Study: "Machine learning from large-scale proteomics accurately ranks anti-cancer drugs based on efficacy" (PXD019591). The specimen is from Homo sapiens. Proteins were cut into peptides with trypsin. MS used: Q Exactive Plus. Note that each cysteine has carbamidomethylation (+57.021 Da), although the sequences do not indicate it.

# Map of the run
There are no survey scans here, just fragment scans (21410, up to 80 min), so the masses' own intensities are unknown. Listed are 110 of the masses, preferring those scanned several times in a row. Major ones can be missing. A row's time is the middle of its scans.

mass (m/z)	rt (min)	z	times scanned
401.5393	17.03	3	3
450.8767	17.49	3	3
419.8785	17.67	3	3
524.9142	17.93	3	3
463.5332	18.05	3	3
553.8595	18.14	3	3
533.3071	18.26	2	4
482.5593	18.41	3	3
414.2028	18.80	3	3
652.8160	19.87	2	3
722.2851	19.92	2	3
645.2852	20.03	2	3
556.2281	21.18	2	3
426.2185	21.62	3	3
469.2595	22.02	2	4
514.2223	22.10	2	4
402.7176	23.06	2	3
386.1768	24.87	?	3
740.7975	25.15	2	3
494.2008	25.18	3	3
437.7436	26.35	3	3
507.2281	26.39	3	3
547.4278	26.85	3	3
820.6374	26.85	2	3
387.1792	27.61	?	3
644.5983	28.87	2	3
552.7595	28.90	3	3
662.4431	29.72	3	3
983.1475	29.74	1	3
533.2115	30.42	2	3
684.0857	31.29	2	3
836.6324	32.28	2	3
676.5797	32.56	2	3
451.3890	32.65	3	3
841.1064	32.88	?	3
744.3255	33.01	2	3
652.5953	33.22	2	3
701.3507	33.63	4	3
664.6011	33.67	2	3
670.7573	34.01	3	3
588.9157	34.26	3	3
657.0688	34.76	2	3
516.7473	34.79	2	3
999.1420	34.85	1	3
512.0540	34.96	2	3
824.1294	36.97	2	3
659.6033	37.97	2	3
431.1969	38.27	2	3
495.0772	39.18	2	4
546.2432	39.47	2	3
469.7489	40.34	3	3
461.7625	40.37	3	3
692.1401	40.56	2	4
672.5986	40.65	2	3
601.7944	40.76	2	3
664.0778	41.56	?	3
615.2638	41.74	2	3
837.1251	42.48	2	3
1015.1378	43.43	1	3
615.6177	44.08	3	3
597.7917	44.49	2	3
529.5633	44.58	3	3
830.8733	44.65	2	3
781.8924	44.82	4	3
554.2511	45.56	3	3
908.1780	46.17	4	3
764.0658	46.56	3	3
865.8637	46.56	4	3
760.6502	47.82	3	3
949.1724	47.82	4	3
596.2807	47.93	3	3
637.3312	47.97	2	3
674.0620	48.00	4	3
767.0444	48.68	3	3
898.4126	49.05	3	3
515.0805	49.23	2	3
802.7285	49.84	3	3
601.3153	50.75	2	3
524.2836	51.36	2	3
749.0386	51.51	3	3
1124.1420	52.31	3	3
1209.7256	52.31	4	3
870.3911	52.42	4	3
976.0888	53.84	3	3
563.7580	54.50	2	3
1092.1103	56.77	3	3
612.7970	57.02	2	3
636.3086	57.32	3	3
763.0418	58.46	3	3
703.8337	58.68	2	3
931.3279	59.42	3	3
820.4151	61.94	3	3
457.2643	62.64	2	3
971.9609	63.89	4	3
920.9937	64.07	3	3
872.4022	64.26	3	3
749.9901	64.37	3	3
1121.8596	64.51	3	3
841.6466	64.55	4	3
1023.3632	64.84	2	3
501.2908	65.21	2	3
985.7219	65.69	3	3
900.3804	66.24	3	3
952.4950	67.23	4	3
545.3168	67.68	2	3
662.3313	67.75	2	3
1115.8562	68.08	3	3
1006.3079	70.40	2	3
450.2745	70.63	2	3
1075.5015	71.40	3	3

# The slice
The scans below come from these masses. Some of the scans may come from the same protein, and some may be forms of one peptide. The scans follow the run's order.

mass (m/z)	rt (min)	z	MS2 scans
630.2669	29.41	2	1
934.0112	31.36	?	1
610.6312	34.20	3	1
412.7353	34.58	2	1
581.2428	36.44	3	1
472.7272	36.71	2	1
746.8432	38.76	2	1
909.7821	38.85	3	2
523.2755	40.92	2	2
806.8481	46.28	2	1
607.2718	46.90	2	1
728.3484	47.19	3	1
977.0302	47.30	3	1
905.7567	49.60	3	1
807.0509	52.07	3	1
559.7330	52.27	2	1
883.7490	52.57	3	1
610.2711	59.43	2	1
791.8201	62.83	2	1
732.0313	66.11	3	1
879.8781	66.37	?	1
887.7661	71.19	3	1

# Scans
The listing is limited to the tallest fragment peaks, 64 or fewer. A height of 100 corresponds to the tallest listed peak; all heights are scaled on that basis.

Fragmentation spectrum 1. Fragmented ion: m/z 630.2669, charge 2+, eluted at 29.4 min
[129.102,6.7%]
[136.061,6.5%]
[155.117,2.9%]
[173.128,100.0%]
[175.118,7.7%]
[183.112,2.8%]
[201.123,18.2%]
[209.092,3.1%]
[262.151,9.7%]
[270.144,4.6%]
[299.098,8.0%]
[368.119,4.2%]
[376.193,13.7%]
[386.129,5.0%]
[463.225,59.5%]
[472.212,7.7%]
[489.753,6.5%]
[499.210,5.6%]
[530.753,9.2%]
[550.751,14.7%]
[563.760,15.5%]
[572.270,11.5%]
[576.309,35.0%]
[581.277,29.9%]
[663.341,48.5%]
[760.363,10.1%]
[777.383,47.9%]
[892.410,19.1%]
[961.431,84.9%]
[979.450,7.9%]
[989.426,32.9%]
Suggested sequence: TVS(ph)DNSLSNSR
P(correct): 98%
From: Formin-binding protein 1 (FNBP1, Q96RU3)
Assignments:
175.118: y1
262.151: y2
376.193: y3
463.225: y4
576.309: y5
663.341: y6
777.383: y7
892.410: y8
201.123: b2
368.119: b3
760.363: y7-NH3
961.431: y9-H3PO4
530.753: y10-H3PO4++
183.112: b2-H2O
270.144: b3-H3PO4
499.210: b5-H3PO4
173.128: a2
581.277: precursor-H3PO4++

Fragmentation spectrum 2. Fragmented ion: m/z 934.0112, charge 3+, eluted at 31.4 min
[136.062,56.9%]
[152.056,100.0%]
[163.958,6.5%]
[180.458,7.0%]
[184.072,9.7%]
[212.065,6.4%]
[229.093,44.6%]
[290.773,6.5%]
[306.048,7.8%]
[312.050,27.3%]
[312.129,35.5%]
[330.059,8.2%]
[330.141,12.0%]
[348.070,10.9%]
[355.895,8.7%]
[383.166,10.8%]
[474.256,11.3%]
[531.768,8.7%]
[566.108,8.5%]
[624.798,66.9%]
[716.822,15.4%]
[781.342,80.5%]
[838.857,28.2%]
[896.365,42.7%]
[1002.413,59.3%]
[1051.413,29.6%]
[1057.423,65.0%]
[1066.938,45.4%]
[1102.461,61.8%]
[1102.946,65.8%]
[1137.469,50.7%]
Suggested sequence: NNTAAET(ph)EDDES(ph)DGEDRGGGTSGSLR
P(correct): 80%
From: Nipped-B-like protein (NIPBL, Q6KC79), if the peptide is right
Assignments:
474.256: y10++
531.768: y11++
624.798: y13++
229.093: b2
330.141: b3
716.822: y15-H3PO4++
781.342: y16-H3PO4++
838.857: y17-H3PO4++
896.365: y18-H3PO4++
1051.413: y20-H3PO4++
212.065: b2-NH3
312.129: b3-H2O
383.166: b4-H2O

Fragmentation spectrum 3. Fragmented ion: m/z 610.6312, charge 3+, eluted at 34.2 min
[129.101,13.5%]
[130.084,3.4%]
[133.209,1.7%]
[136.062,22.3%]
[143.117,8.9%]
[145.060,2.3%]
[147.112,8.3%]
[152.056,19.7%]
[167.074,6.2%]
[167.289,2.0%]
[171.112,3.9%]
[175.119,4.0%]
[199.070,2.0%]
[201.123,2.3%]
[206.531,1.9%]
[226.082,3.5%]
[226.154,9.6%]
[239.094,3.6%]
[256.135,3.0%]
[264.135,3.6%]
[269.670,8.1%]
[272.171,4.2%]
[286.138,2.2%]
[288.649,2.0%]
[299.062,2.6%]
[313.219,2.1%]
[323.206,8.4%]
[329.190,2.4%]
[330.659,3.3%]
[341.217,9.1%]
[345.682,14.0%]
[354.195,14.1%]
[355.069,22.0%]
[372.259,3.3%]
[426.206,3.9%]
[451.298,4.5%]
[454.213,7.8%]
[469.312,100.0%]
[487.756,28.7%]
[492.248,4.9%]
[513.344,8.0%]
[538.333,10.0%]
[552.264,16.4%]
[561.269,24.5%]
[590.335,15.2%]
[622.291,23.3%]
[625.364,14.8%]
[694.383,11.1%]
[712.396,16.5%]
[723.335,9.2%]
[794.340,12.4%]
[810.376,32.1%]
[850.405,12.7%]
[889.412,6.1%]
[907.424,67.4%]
Suggested sequence: LGEHGQLDGLSSS(ph)PPKK
P(correct): 99%
From: UBX domain-containing protein 7 (UBXN7, O94888)
Assignments:
147.112: y1
372.259: y3
469.312: y4
723.335: y6
810.376: y7
171.112: b2
622.291: b6
850.405: b8
907.424: b9
454.213: b9++
129.101: y1-H2O
130.084: y1-NH3
451.298: y4-H2O
538.333: y5-H3PO4
269.670: y5-H3PO4++
625.364: y6-H3PO4
712.396: y7-H3PO4
889.412: b9-H2O
143.117: a2
201.123: internal LS
226.154: internal PK
286.138: internal LDG
323.206: internal PPK

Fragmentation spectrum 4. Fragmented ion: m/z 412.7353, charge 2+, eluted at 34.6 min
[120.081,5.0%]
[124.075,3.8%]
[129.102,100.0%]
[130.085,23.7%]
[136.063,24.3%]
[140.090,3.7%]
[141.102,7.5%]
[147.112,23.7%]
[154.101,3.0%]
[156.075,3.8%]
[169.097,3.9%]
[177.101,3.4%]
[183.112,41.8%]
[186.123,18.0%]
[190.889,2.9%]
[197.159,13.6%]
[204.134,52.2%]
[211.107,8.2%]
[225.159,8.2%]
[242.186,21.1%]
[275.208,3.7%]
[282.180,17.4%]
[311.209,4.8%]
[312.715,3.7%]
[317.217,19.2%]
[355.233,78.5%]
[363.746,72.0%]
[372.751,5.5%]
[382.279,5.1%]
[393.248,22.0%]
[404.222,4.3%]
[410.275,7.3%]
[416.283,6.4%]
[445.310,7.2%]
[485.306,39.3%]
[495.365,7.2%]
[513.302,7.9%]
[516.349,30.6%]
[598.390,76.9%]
Suggested sequence: KLS(ph)VLGK
P(correct): 65%
Lower-ranked matches: KIS(ph)VLGK (35%)
Mass alone cannot separate the I and L versions.
From: Biorientation of chromosomes in cell division protein 1-like 1 (BOD1L1, Q8NFC6) (or a close relative)
Assignments (first sequence):
147.112: y1
204.134: y2
317.217: y3
416.283: y4
242.186: b2
129.102: y1-H2O
130.085: y1-NH3
186.123: y2-H2O
485.306: y5-H3PO4
598.390: y6-H3PO4
225.159: b2-NH3
311.209: b3-H3PO4
410.275: b4-H3PO4
363.746: precursor-H3PO4++
404.222: precursor-NH3++

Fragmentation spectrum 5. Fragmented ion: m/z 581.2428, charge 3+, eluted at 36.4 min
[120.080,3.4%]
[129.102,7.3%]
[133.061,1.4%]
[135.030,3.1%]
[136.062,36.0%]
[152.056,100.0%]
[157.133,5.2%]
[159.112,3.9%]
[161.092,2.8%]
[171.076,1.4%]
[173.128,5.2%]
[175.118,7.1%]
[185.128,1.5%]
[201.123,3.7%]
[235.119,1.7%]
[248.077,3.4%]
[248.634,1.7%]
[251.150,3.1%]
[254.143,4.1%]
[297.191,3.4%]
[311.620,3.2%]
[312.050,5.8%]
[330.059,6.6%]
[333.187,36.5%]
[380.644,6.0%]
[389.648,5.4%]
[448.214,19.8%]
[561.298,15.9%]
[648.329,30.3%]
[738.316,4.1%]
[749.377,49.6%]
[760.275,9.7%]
Suggested sequence: S(ph)RTAS(ph)GSSVTSLDGTR
P(correct): 20%
Lower-ranked matches: S(ph)RTASGSS(ph)VTSLDGTR (10%); S(ph)RTASGS(ph)SVTSLDGTR (10%); SRT(ph)AS(ph)GSSVTSLDGTR (10%)
Same sequence; the site is what is uncertain.
From: Protein NDRG1 (NDRG1, Q92597), if the peptide is right
Assignments (first sequence):
175.118: y1
333.187: y3
448.214: y4
561.298: y5
648.329: y6
749.377: y7
311.620: b6-H3PO4++
173.128: internal VT-CO
201.123: internal VT

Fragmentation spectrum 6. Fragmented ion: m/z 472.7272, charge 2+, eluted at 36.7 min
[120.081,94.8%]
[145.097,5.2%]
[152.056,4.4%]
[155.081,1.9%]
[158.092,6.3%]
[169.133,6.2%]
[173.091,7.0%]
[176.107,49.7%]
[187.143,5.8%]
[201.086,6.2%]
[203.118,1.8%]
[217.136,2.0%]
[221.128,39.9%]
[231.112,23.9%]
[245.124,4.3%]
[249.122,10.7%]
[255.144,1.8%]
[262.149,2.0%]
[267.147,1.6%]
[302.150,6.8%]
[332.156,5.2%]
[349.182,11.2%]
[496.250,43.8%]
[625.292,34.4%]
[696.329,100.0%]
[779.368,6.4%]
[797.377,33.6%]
Suggested sequence: FTAEFSSR
P(correct): 99%
From: FAS-associated factor 1 (FAF1, Q9UNN5)
Assignments:
262.149: y2
349.182: y3
496.250: y4
625.292: y5
696.329: y6
797.377: y7
249.122: b2
158.092: y1-NH3
245.124: y2-NH3
332.156: y3-NH3
779.368: y7-H2O
231.112: b2-H2O
302.150: b3-H2O
221.128: a2
145.097: internal TA-CO
155.081: internal TA-H2O
173.091: internal TA
201.086: internal AE
120.081: imm F

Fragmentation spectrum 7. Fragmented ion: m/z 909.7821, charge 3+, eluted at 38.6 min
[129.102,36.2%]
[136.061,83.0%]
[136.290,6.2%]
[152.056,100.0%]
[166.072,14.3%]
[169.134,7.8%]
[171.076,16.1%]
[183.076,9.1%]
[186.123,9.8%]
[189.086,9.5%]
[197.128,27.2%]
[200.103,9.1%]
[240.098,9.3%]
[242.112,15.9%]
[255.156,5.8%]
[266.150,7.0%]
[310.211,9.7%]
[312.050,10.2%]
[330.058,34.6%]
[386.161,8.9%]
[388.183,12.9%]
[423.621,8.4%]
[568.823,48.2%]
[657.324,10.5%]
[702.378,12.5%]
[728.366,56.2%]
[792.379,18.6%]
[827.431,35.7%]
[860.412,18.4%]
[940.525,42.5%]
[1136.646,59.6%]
Suggested sequence: STAQQELDGKPAS(ph)PTPVIVASHTANK
P(correct): 55%
Lower-ranked matches: STAQQELDGKPASPT(ph)PVIVASHTANK (35%)
Same sequence; the site is what is uncertain.
From: Coatomer subunit beta' (COPB2, P35606)
Assignments (first sequence):
657.324: y6
728.366: y7
827.431: y8
940.525: y9
1136.646: y11
568.823: y11++
189.086: b2
388.183: b4
129.102: y1-H2O
702.378: y14-H3PO4++
171.076: b2-H2O
242.112: b3-H2O
169.134: internal PV-CO
186.123: internal GK
197.128: internal PV
200.103: internal AQ
310.211: internal PVI

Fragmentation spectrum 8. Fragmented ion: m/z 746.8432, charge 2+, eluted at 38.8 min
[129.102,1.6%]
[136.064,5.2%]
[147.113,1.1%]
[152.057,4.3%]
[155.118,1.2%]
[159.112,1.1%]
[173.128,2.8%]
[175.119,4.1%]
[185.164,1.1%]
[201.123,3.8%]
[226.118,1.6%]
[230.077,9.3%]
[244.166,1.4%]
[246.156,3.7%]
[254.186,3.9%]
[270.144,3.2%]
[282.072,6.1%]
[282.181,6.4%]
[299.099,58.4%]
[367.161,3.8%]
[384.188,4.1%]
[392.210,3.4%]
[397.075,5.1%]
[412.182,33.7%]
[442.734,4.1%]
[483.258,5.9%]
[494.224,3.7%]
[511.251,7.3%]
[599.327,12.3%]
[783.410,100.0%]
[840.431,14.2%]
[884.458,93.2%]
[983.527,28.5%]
Suggested sequence: NDS(ph)LVTPSPQQAR
P(correct): 99%
From: a variant or close relative of Mitochondrial fission factor (MFF, Q9GZY8)
Assignments:
175.119: y1
246.156: y2
599.327: y5
783.410: y7
392.210: y7++
884.458: y8
442.734: y8++
983.527: y9
230.077: b2
397.075: b3
483.258: y9-H2O++
299.099: b3-H3PO4
412.182: b4-H3PO4
511.251: b5-H3PO4
173.128: internal VT-CO
201.123: internal VT
226.118: internal PQ

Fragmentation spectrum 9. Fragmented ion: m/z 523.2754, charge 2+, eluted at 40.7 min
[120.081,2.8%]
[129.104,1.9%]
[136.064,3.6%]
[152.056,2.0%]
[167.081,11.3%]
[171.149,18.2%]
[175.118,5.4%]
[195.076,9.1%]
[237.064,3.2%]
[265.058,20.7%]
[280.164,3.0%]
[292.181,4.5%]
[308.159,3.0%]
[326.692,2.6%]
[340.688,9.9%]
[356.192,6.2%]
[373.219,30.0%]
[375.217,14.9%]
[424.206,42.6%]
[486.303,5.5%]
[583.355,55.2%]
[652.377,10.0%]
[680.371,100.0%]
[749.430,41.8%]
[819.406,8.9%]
Suggested sequence: no reliable match

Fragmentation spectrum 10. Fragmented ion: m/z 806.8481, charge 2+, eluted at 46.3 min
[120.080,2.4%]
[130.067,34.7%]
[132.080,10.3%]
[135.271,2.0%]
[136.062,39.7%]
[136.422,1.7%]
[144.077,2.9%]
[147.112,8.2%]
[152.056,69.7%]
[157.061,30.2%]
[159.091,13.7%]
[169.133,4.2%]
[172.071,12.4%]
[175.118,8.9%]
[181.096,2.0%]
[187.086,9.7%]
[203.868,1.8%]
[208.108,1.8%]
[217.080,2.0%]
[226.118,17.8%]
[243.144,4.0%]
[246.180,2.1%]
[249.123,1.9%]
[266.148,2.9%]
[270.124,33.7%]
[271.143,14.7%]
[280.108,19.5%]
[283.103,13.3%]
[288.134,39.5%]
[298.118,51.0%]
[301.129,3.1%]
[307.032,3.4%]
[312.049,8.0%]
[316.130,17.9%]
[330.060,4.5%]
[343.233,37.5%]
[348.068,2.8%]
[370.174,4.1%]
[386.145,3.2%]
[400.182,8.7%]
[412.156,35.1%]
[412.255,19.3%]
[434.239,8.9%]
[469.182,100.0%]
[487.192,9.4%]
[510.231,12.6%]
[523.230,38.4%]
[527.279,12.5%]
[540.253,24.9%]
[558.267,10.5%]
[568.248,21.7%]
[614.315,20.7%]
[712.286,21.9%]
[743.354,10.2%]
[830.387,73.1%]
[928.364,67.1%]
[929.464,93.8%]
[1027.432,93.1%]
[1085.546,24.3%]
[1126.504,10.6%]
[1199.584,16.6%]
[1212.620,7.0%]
Suggested sequence: EWNGVVSESDS(ph)PVK
P(correct): 99%
From: DNA ligase 1 (LIG1, P18858)
Assignments:
147.112: y1
246.180: y2
343.233: y3
510.231: y4
712.286: y6
928.364: y8
1027.432: y9
1126.504: y10
316.130: b2
487.192: b4
412.255: y4-H3PO4
527.279: y5-H3PO4
614.315: y6-H3PO4
743.354: y7-H3PO4
830.387: y8-H3PO4
929.464: y9-H3PO4
1085.546: y11-H3PO4
1199.584: y12-H3PO4
298.118: b2-H2O
412.156: b3-H2O
469.182: b4-H2O
568.248: b5-H2O
288.134: a2
144.077: internal NG-CO
172.071: internal NG
217.080: internal SE
301.129: internal WN
159.091: imm W

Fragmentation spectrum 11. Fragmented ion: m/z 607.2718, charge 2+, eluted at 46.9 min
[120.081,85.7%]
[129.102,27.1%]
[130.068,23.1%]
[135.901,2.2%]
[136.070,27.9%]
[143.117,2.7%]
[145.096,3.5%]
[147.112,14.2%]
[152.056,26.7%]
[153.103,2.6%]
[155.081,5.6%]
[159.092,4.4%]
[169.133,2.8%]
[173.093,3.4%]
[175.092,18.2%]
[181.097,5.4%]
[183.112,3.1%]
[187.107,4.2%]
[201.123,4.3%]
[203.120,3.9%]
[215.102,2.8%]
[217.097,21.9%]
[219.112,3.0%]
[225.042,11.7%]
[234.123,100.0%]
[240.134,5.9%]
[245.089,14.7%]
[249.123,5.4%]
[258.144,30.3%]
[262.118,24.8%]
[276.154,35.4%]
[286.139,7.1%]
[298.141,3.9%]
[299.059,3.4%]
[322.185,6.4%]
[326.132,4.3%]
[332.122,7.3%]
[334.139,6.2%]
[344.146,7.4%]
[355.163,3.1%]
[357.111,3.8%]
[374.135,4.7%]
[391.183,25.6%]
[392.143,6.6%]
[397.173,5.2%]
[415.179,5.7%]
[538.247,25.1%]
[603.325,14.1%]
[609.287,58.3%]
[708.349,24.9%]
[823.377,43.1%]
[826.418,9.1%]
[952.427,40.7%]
Suggested sequence: NFEDVAFDEK
P(correct): 99%
From: Protein disulfide-isomerase (P4HB, P07237)
Assignments:
147.112: y1
276.154: y2
391.183: y3
538.247: y4
609.287: y5
708.349: y6
952.427: y8
262.118: b2
823.377: b7
129.102: y1-H2O
258.144: y2-H2O
245.089: b2-NH3
374.135: b3-NH3
234.123: a2
187.107: internal DV-CO
215.102: internal DV
219.112: internal AF
286.139: internal DVA
326.132: internal EDV-H2O
334.139: internal AFD
344.146: internal EDV
392.143: internal FED
415.179: internal EDVA
120.081: imm F

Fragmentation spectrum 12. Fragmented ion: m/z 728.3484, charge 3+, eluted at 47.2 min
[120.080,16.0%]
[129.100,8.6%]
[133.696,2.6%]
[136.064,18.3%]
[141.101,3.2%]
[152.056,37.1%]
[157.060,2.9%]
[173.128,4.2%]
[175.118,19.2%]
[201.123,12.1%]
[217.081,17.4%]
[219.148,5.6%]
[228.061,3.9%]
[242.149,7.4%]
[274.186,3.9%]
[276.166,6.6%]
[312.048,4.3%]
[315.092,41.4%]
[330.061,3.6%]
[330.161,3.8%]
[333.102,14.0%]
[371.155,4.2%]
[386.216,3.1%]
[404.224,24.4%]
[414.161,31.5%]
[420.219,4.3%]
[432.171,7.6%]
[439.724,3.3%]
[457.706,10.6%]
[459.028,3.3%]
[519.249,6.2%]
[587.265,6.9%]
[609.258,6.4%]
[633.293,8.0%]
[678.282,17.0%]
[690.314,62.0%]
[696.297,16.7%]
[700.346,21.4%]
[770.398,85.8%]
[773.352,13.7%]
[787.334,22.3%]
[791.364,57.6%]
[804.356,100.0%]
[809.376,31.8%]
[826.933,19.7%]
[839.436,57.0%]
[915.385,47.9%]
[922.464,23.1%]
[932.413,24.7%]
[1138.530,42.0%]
Suggested sequence: EDVQHSIITDLQNGNDQTR
P(correct): 99%
From: DNA polymerase delta catalytic subunit (POLD1, P28340)
Assignments:
175.118: y1
276.166: y2
404.224: y3
519.249: y4
633.293: y5
690.314: y6
804.356: y7
932.413: y8
609.258: b5
696.297: b6
809.376: b7
922.464: b8
1138.530: b10
386.216: y3-H2O
787.334: y7-NH3
915.385: y8-NH3
457.706: y8-H2O++
678.282: b6-H2O
791.364: b7-H2O
217.081: a2
173.128: internal SI-CO
201.123: internal SI
242.149: internal LQ

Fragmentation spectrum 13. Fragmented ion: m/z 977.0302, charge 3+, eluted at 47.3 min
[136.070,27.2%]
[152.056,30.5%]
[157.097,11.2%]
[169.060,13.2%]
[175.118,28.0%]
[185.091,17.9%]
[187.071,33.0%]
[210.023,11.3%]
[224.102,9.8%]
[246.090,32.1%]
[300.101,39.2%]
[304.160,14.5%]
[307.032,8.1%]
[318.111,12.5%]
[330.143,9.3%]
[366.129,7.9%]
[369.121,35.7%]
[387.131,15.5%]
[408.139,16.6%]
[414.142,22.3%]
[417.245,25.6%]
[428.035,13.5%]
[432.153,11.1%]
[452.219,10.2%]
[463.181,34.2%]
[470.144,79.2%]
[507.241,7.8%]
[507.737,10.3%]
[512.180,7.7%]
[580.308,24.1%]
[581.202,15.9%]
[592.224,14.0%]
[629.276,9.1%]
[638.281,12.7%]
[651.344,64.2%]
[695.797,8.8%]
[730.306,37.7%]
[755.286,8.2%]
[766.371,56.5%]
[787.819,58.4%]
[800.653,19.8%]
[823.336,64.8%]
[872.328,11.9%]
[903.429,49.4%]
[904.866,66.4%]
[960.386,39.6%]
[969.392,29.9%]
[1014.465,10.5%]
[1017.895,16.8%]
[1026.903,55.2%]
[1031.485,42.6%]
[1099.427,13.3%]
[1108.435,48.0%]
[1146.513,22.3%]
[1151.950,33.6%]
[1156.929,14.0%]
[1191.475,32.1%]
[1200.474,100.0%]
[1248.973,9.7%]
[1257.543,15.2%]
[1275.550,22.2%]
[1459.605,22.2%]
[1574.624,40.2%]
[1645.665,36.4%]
Suggested sequence: EGMNPSYDEYADS(ph)DEDQHDAYLER
P(correct): 99%
From: FACT complex subunit SSRP1 (SSRP1, Q08945)
Assignments:
175.118: y1
304.160: y2
417.245: y3
580.308: y4
651.344: y5
766.371: y6
903.429: y7
452.219: y7++
1031.485: y8
1146.513: y9
1275.550: y10
638.281: y10++
695.797: y11++
872.328: y14++
187.071: b2
318.111: b3
432.153: b4
1014.465: y8-NH3
507.241: y8-H2O++
507.737: y8-NH3++
1257.543: y10-H2O
629.276: y10-H2O++
1459.605: y12-H3PO4
730.306: y12-H3PO4++
1574.624: y13-H3PO4
787.819: y13-H3PO4++
1645.665: y14-H3PO4
823.336: y14-H3PO4++
904.866: y15-H3PO4++
969.392: y16-H3PO4++
1026.903: y17-H3PO4++
1108.435: y18-H3PO4++
1151.950: y19-H3PO4++
1200.474: y20-H3PO4++
169.060: b2-H2O
300.101: b3-H2O
414.142: b4-H2O
512.180: b5-NH3
157.097: internal PS-CO
185.091: internal PS
246.090: internal MN
366.129: internal SYD
408.139: internal YDE
463.181: internal PSYD
592.224: internal PSYDE
755.286: internal PSYDEY

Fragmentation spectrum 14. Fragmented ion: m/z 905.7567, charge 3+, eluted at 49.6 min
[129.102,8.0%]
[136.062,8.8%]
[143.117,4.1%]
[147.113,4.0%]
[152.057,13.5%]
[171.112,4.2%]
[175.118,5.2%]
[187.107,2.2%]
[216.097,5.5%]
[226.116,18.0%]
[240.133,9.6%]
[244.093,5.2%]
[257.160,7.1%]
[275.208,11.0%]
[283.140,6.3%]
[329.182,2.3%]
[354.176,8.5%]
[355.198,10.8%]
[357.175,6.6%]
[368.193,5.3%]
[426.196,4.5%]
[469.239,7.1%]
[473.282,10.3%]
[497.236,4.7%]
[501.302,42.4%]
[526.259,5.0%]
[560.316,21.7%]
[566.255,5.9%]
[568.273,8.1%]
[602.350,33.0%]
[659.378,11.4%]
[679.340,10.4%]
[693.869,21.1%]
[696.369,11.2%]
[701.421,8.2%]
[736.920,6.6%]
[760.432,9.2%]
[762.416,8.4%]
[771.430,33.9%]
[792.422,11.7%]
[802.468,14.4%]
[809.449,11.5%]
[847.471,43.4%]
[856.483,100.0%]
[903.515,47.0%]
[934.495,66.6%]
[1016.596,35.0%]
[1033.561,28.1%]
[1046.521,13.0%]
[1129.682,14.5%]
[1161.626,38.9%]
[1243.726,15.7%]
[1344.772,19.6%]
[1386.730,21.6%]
Suggested sequence: SSSLS(ph)AANTSQTNPQGAVSSTVSGLQR
P(correct): 20%
Lower-ranked matches: S(ph)SSLSAANTSQTNPQGAVSSTVSGLQR (20%); SSS(ph)LSAANTSQTNPQGAVSSTVSGLQR (15%); SS(ph)SLSAANTSQTNPQGAVSSTVSGLQR (15%)
Same sequence; the site is what is uncertain.
From: Rho guanine nucleotide exchange factor 6 (ARHGEF6, Q15052), if the peptide is right
Assignments (first sequence):
175.118: y1
473.282: y4
560.316: y5
659.378: y6
760.432: y7
847.471: y8
934.495: y9
1033.561: y10
1161.626: y12
1386.730: y14
693.869: y14++
244.093: b3-H2O
357.175: b4-H2O
283.140: internal PQG
354.176: internal PQGA

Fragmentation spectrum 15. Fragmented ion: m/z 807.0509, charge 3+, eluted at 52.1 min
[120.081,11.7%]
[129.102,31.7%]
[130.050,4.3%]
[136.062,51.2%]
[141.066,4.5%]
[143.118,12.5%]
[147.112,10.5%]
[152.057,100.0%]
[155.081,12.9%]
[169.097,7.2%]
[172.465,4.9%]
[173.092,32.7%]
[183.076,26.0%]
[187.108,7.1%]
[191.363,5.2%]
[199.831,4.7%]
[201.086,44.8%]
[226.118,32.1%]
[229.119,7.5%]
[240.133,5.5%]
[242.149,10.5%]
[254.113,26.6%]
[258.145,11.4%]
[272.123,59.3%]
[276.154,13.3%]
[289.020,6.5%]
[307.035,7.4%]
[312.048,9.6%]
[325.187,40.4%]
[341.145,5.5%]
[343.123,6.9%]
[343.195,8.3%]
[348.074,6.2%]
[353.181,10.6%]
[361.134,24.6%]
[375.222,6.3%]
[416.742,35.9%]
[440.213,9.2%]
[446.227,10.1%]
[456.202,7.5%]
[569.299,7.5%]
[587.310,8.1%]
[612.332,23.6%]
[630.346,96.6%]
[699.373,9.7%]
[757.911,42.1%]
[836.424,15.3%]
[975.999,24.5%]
Suggested sequence: EAAVSASDILQESAIHS(ph)PGTVEK
P(correct): 90%
From: Protein CUSTOS (CUSTOS, Q96C57)
Assignments:
147.112: y1
276.154: y2
375.222: y3
630.346: y6
201.086: b2
272.123: b3
129.102: y1-H2O
258.145: y2-H2O
612.332: y6-H2O
836.424: y8-H3PO4
183.076: b2-H2O
254.113: b3-H2O
353.181: b4-H2O
440.213: b5-H2O
173.092: a2
155.081: internal PG
169.097: internal VS-H2O
187.108: internal VS
229.119: internal DI
242.149: internal LQ
361.134: internal SASD

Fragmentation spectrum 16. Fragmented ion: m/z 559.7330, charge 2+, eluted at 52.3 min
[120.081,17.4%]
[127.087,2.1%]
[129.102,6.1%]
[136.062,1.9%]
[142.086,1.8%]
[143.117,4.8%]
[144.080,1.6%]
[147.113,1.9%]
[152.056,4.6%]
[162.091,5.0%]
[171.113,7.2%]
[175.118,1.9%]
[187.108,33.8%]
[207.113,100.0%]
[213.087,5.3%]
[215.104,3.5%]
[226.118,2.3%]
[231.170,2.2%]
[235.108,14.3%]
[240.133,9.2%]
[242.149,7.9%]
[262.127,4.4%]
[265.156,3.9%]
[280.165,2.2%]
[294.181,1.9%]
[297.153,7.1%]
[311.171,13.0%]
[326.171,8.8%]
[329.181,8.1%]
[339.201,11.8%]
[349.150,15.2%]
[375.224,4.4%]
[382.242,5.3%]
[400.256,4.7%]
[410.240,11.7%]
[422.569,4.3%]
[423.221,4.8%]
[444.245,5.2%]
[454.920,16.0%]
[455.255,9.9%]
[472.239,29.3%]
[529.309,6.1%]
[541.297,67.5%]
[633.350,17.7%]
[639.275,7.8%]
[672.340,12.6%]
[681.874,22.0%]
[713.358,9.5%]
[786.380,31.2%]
Suggested sequence: SFNMPS(ph)LDK
P(correct): 90%
From: Melanoma inhibitory activity protein 2 (MIA2, Q96PC5) (or a close relative)
Assignments:
147.113: y1
375.224: y3
639.275: y5
235.108: b2
349.150: b3
129.102: y1-H2O
444.245: y4-H3PO4
541.297: y5-H3PO4
672.340: y6-H3PO4
786.380: y7-H3PO4
207.113: a2
120.081: imm F

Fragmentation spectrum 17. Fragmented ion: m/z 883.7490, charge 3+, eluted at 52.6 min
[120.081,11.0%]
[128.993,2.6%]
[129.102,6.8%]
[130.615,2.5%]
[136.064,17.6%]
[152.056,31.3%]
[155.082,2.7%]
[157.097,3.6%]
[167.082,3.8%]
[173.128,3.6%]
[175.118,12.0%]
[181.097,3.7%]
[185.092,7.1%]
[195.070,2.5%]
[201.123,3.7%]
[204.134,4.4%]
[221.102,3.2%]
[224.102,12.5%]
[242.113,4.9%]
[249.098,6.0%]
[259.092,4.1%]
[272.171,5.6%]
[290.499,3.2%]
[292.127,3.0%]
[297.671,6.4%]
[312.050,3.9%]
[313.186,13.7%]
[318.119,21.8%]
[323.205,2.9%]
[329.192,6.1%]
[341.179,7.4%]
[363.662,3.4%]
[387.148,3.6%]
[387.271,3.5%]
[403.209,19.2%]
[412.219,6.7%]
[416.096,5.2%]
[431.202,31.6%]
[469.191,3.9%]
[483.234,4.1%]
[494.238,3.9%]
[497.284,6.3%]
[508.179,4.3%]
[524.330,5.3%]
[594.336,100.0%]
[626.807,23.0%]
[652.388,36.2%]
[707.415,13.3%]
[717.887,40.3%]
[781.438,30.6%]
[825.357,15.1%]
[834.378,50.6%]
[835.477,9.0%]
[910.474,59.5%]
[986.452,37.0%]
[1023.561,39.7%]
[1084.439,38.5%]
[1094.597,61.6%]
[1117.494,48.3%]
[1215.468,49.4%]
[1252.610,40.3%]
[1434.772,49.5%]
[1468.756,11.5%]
Suggested sequence: RQES(ph)SSSLEMPSGVALEEGAHVLR
P(correct): 30%
Lower-ranked matches: RQESS(ph)SSLEMPSGVALEEGAHVLR (20%); RQESSS(ph)SLEMPSGVALEEGAHVLR (20%); RQESSSS(ph)LEMPSGVALEEGAHVLR (15%)
Same sequence; the site is what is uncertain.
From: Trafficking protein particle complex subunit 10 (TRAPPC10, P48553)
Assignments (first sequence):
175.118: y1
387.271: y3
524.330: y4
652.388: y6
781.438: y7
910.474: y8
1023.561: y9
1094.597: y10
1434.772: y14
717.887: y14++
1084.439: b9
1215.468: b10
483.234: b4-H3PO4
469.191: b8-H2O++
986.452: b9-H3PO4
1117.494: b10-H3PO4
129.102: internal GV-CO
157.097: internal GV
167.082: internal PS-H2O
173.128: internal SL-CO
185.092: internal PS
201.123: internal SL
224.102: internal PSG-H2O
242.113: internal PSG
259.092: internal EE
341.179: internal PSGV
387.148: internal EEGA
412.219: internal PSGVA

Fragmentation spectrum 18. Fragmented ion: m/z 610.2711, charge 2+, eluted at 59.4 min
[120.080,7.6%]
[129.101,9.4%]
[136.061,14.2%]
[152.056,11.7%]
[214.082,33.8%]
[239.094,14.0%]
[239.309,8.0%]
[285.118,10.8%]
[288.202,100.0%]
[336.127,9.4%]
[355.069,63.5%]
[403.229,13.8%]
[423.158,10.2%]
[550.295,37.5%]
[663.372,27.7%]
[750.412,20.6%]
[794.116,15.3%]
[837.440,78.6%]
Suggested sequence: SS(ph)GASSIFDLR
P(correct): 65%
Lower-ranked matches: S(ph)SGASSIFDLR (35%)
Same sequence; the site is what is uncertain.
From: Dedicator of cytokinesis protein 6 (DOCK6, Q96HP0)
Assignments (first sequence):
288.202: y2
403.229: y3
550.295: y4
663.372: y5
750.412: y6
837.440: y7
214.082: b3-H3PO4
285.118: b4-H3PO4
120.080: imm F

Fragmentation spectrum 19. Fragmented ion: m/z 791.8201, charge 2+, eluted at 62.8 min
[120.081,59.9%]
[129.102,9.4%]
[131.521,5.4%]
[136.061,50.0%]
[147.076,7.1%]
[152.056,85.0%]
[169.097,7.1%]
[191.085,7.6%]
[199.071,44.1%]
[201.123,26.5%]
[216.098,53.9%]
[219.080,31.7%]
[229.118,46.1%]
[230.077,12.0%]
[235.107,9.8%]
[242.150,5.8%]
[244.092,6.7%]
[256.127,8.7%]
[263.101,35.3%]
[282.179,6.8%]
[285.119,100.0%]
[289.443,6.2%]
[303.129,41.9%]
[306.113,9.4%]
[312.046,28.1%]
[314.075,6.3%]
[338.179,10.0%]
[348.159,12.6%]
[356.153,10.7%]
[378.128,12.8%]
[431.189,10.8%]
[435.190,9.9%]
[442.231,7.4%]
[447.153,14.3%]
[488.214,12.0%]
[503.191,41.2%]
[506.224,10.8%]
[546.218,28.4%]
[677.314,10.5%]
Suggested sequence: IDFDSVSSIM(ox)ASS(ph)Q
P(correct): 90%
From: Eukaryotic translation initiation factor 3 subunit K (EIF3K, Q9UBQ5)
Assignments:
147.076: y1
314.075: y2
229.118: b2
677.314: b6
216.098: y2-H3PO4
303.129: y3-H3PO4
201.123: a2
306.113: internal M(ox)AS
348.159: internal SIM(ox)
378.128: internal DFD
435.190: internal SSIM(ox)
120.081: imm F

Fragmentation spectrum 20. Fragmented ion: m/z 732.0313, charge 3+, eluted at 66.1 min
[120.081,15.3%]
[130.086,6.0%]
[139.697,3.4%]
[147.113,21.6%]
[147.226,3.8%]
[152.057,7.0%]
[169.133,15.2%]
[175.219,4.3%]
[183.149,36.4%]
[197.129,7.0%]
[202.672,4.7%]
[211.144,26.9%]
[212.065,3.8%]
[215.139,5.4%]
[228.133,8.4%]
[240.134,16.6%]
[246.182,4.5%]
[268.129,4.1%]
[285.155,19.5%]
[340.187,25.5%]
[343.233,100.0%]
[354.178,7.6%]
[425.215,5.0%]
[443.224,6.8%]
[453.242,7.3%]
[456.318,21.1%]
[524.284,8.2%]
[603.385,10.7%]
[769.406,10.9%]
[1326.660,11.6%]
Suggested sequence: ASVQGVPLESS(ph)NNDIFLPVK
P(correct): 35%
Lower-ranked matches: ASVQGVPLES(ph)SNNDIFLPVK (35%); AS(ph)VQGVPLESSNNDIFLPVK (20%)
Same sequence; the site is what is uncertain.
From: Mis18-binding protein 1 (MIS18BP1, Q6P0N0)
Assignments (first sequence):
147.113: y1
246.182: y2
343.233: y3
456.318: y4
603.385: y5
443.224: b5
130.086: y1-NH3
240.134: b3-H2O
425.215: b5-H2O
524.284: b6-H2O
169.133: internal VP-CO
183.149: internal PL-CO
197.129: internal VP
211.144: internal PL
228.133: internal VQ
285.155: internal VQG
340.187: internal PLE
120.081: imm F

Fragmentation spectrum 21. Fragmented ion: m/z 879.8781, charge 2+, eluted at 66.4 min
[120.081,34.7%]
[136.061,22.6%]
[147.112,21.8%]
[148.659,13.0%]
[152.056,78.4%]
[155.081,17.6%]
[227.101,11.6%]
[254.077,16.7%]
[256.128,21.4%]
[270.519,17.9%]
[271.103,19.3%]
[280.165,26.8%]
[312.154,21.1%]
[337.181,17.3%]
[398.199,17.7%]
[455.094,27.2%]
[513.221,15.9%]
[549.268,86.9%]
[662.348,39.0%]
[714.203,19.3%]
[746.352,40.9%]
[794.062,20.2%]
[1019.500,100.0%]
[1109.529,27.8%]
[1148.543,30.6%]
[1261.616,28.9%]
Suggested sequence: S(ph)NSELEDEILCLEK
P(correct): 80%
Lower-ranked matches: SNS(ph)ELEDEILCLEK (15%)
Same sequence; the site is what is uncertain.
From: Melanoma inhibitory activity protein 2 (MIA2, Q96PC5) (or a close relative)
Assignments (first sequence):
147.112: y1
549.268: y4
662.348: y5
1019.500: y8
1148.543: y9
1261.616: y10
271.103: b3-H3PO4
513.221: b5-H3PO4

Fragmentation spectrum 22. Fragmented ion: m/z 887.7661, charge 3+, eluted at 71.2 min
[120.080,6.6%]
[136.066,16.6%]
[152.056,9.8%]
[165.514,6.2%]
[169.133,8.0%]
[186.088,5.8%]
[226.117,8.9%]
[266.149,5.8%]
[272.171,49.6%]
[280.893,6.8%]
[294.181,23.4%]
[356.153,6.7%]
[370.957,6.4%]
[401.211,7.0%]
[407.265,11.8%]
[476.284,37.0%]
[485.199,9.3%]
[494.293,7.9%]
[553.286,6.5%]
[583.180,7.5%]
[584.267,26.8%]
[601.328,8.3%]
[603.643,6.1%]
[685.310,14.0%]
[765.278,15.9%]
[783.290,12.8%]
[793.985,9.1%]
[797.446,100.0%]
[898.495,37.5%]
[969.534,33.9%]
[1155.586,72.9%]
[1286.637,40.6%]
Suggested sequence: T(ph)NSAEVTPPVLSVMGEATPVSIEPR
P(correct): 50%
Lower-ranked matches: TNS(ph)AEVTPPVLSVMGEATPVSIEPR (45%)
Same sequence; the site is what is uncertain.
From: Mitotic deacetylase-associated SANT domain protein (MIDEAS, Q6PJG2)
Assignments (first sequence):
272.171: y2
401.211: y3
601.328: y5
797.446: y7
898.495: y8
969.534: y9
1155.586: y11
1286.637: y12
583.180: b5
783.290: b7
356.153: b4-H3PO4
485.199: b5-H3PO4
584.267: b6-H3PO4
685.310: b7-H3PO4
765.278: b7-H2O
294.181: internal PPV
407.265: internal PPVL
494.293: internal PPVLS

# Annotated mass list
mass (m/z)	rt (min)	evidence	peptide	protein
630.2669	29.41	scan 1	TVS(ph)DNSLSNSR	FNBP1
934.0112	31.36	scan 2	NNTAAET(ph)EDDES(ph)DGEDRGGGTSGSLR (uncertain)	NIPBL, if the peptide is right
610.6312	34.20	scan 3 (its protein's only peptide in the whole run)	LGEHGQLDGLSSS(ph)PPKK	UBXN7 (rests on one peptide)
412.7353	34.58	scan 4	KLS(ph)VLGK (I or L uncertain)	BOD1L1 (or a close relative)
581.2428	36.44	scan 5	S(ph)RTAS(ph)GSSVTSLDGTR (only a guess)	NDRG1, if the peptide is right
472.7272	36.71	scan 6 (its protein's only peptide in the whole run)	FTAEFSSR	FAF1 (rests on one peptide)
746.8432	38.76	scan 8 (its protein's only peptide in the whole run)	NDS(ph)LVTPSPQQAR	a variant or close relative of MFF (rests on one peptide)
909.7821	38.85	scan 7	STAQQELDGKPAS(ph)PTPVIVASHTANK (site uncertain)	COPB2
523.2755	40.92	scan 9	not assigned	-
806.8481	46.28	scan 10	EWNGVVSESDS(ph)PVK	LIG1
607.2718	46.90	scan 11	NFEDVAFDEK	P4HB
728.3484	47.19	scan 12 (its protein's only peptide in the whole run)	EDVQHSIITDLQNGNDQTR	POLD1 (rests on one peptide)
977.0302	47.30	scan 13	EGMNPSYDEYADS(ph)DEDQHDAYLER	SSRP1
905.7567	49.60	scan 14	SSSLS(ph)AANTSQTNPQGAVSSTVSGLQR (only a guess)	ARHGEF6, if the peptide is right
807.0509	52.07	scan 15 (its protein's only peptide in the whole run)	EAAVSASDILQESAIHS(ph)PGTVEK	CUSTOS (rests on one peptide)
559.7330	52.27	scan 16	SFNMPS(ph)LDK	MIA2 (or a close relative)
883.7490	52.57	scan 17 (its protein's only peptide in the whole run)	RQES(ph)SSSLEMPSGVALEEGAHVLR (site uncertain)	TRAPPC10 (rests on one peptide)
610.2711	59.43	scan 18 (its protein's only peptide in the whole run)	SS(ph)GASSIFDLR (site uncertain)	DOCK6 (rests on one peptide)
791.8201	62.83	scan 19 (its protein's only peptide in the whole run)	IDFDSVSSIM(ox)ASS(ph)Q	EIF3K (rests on one peptide)
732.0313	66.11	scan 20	ASVQGVPLESS(ph)NNDIFLPVK (site uncertain)	MIS18BP1
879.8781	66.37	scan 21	S(ph)NSELEDEILCLEK (site uncertain)	MIA2 (or a close relative)
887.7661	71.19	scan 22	T(ph)NSAEVTPPVLSVMGEATPVSIEPR (site uncertain)	MIDEAS

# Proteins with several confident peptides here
- Scans 16 and 21: 2 peptides of Melanoma inhibitory activity protein 2 (MIA2, Q96PC5). These scans cover residues 745-758 and 1250-1258 of its 1412 residues. Each could also come from a close relative.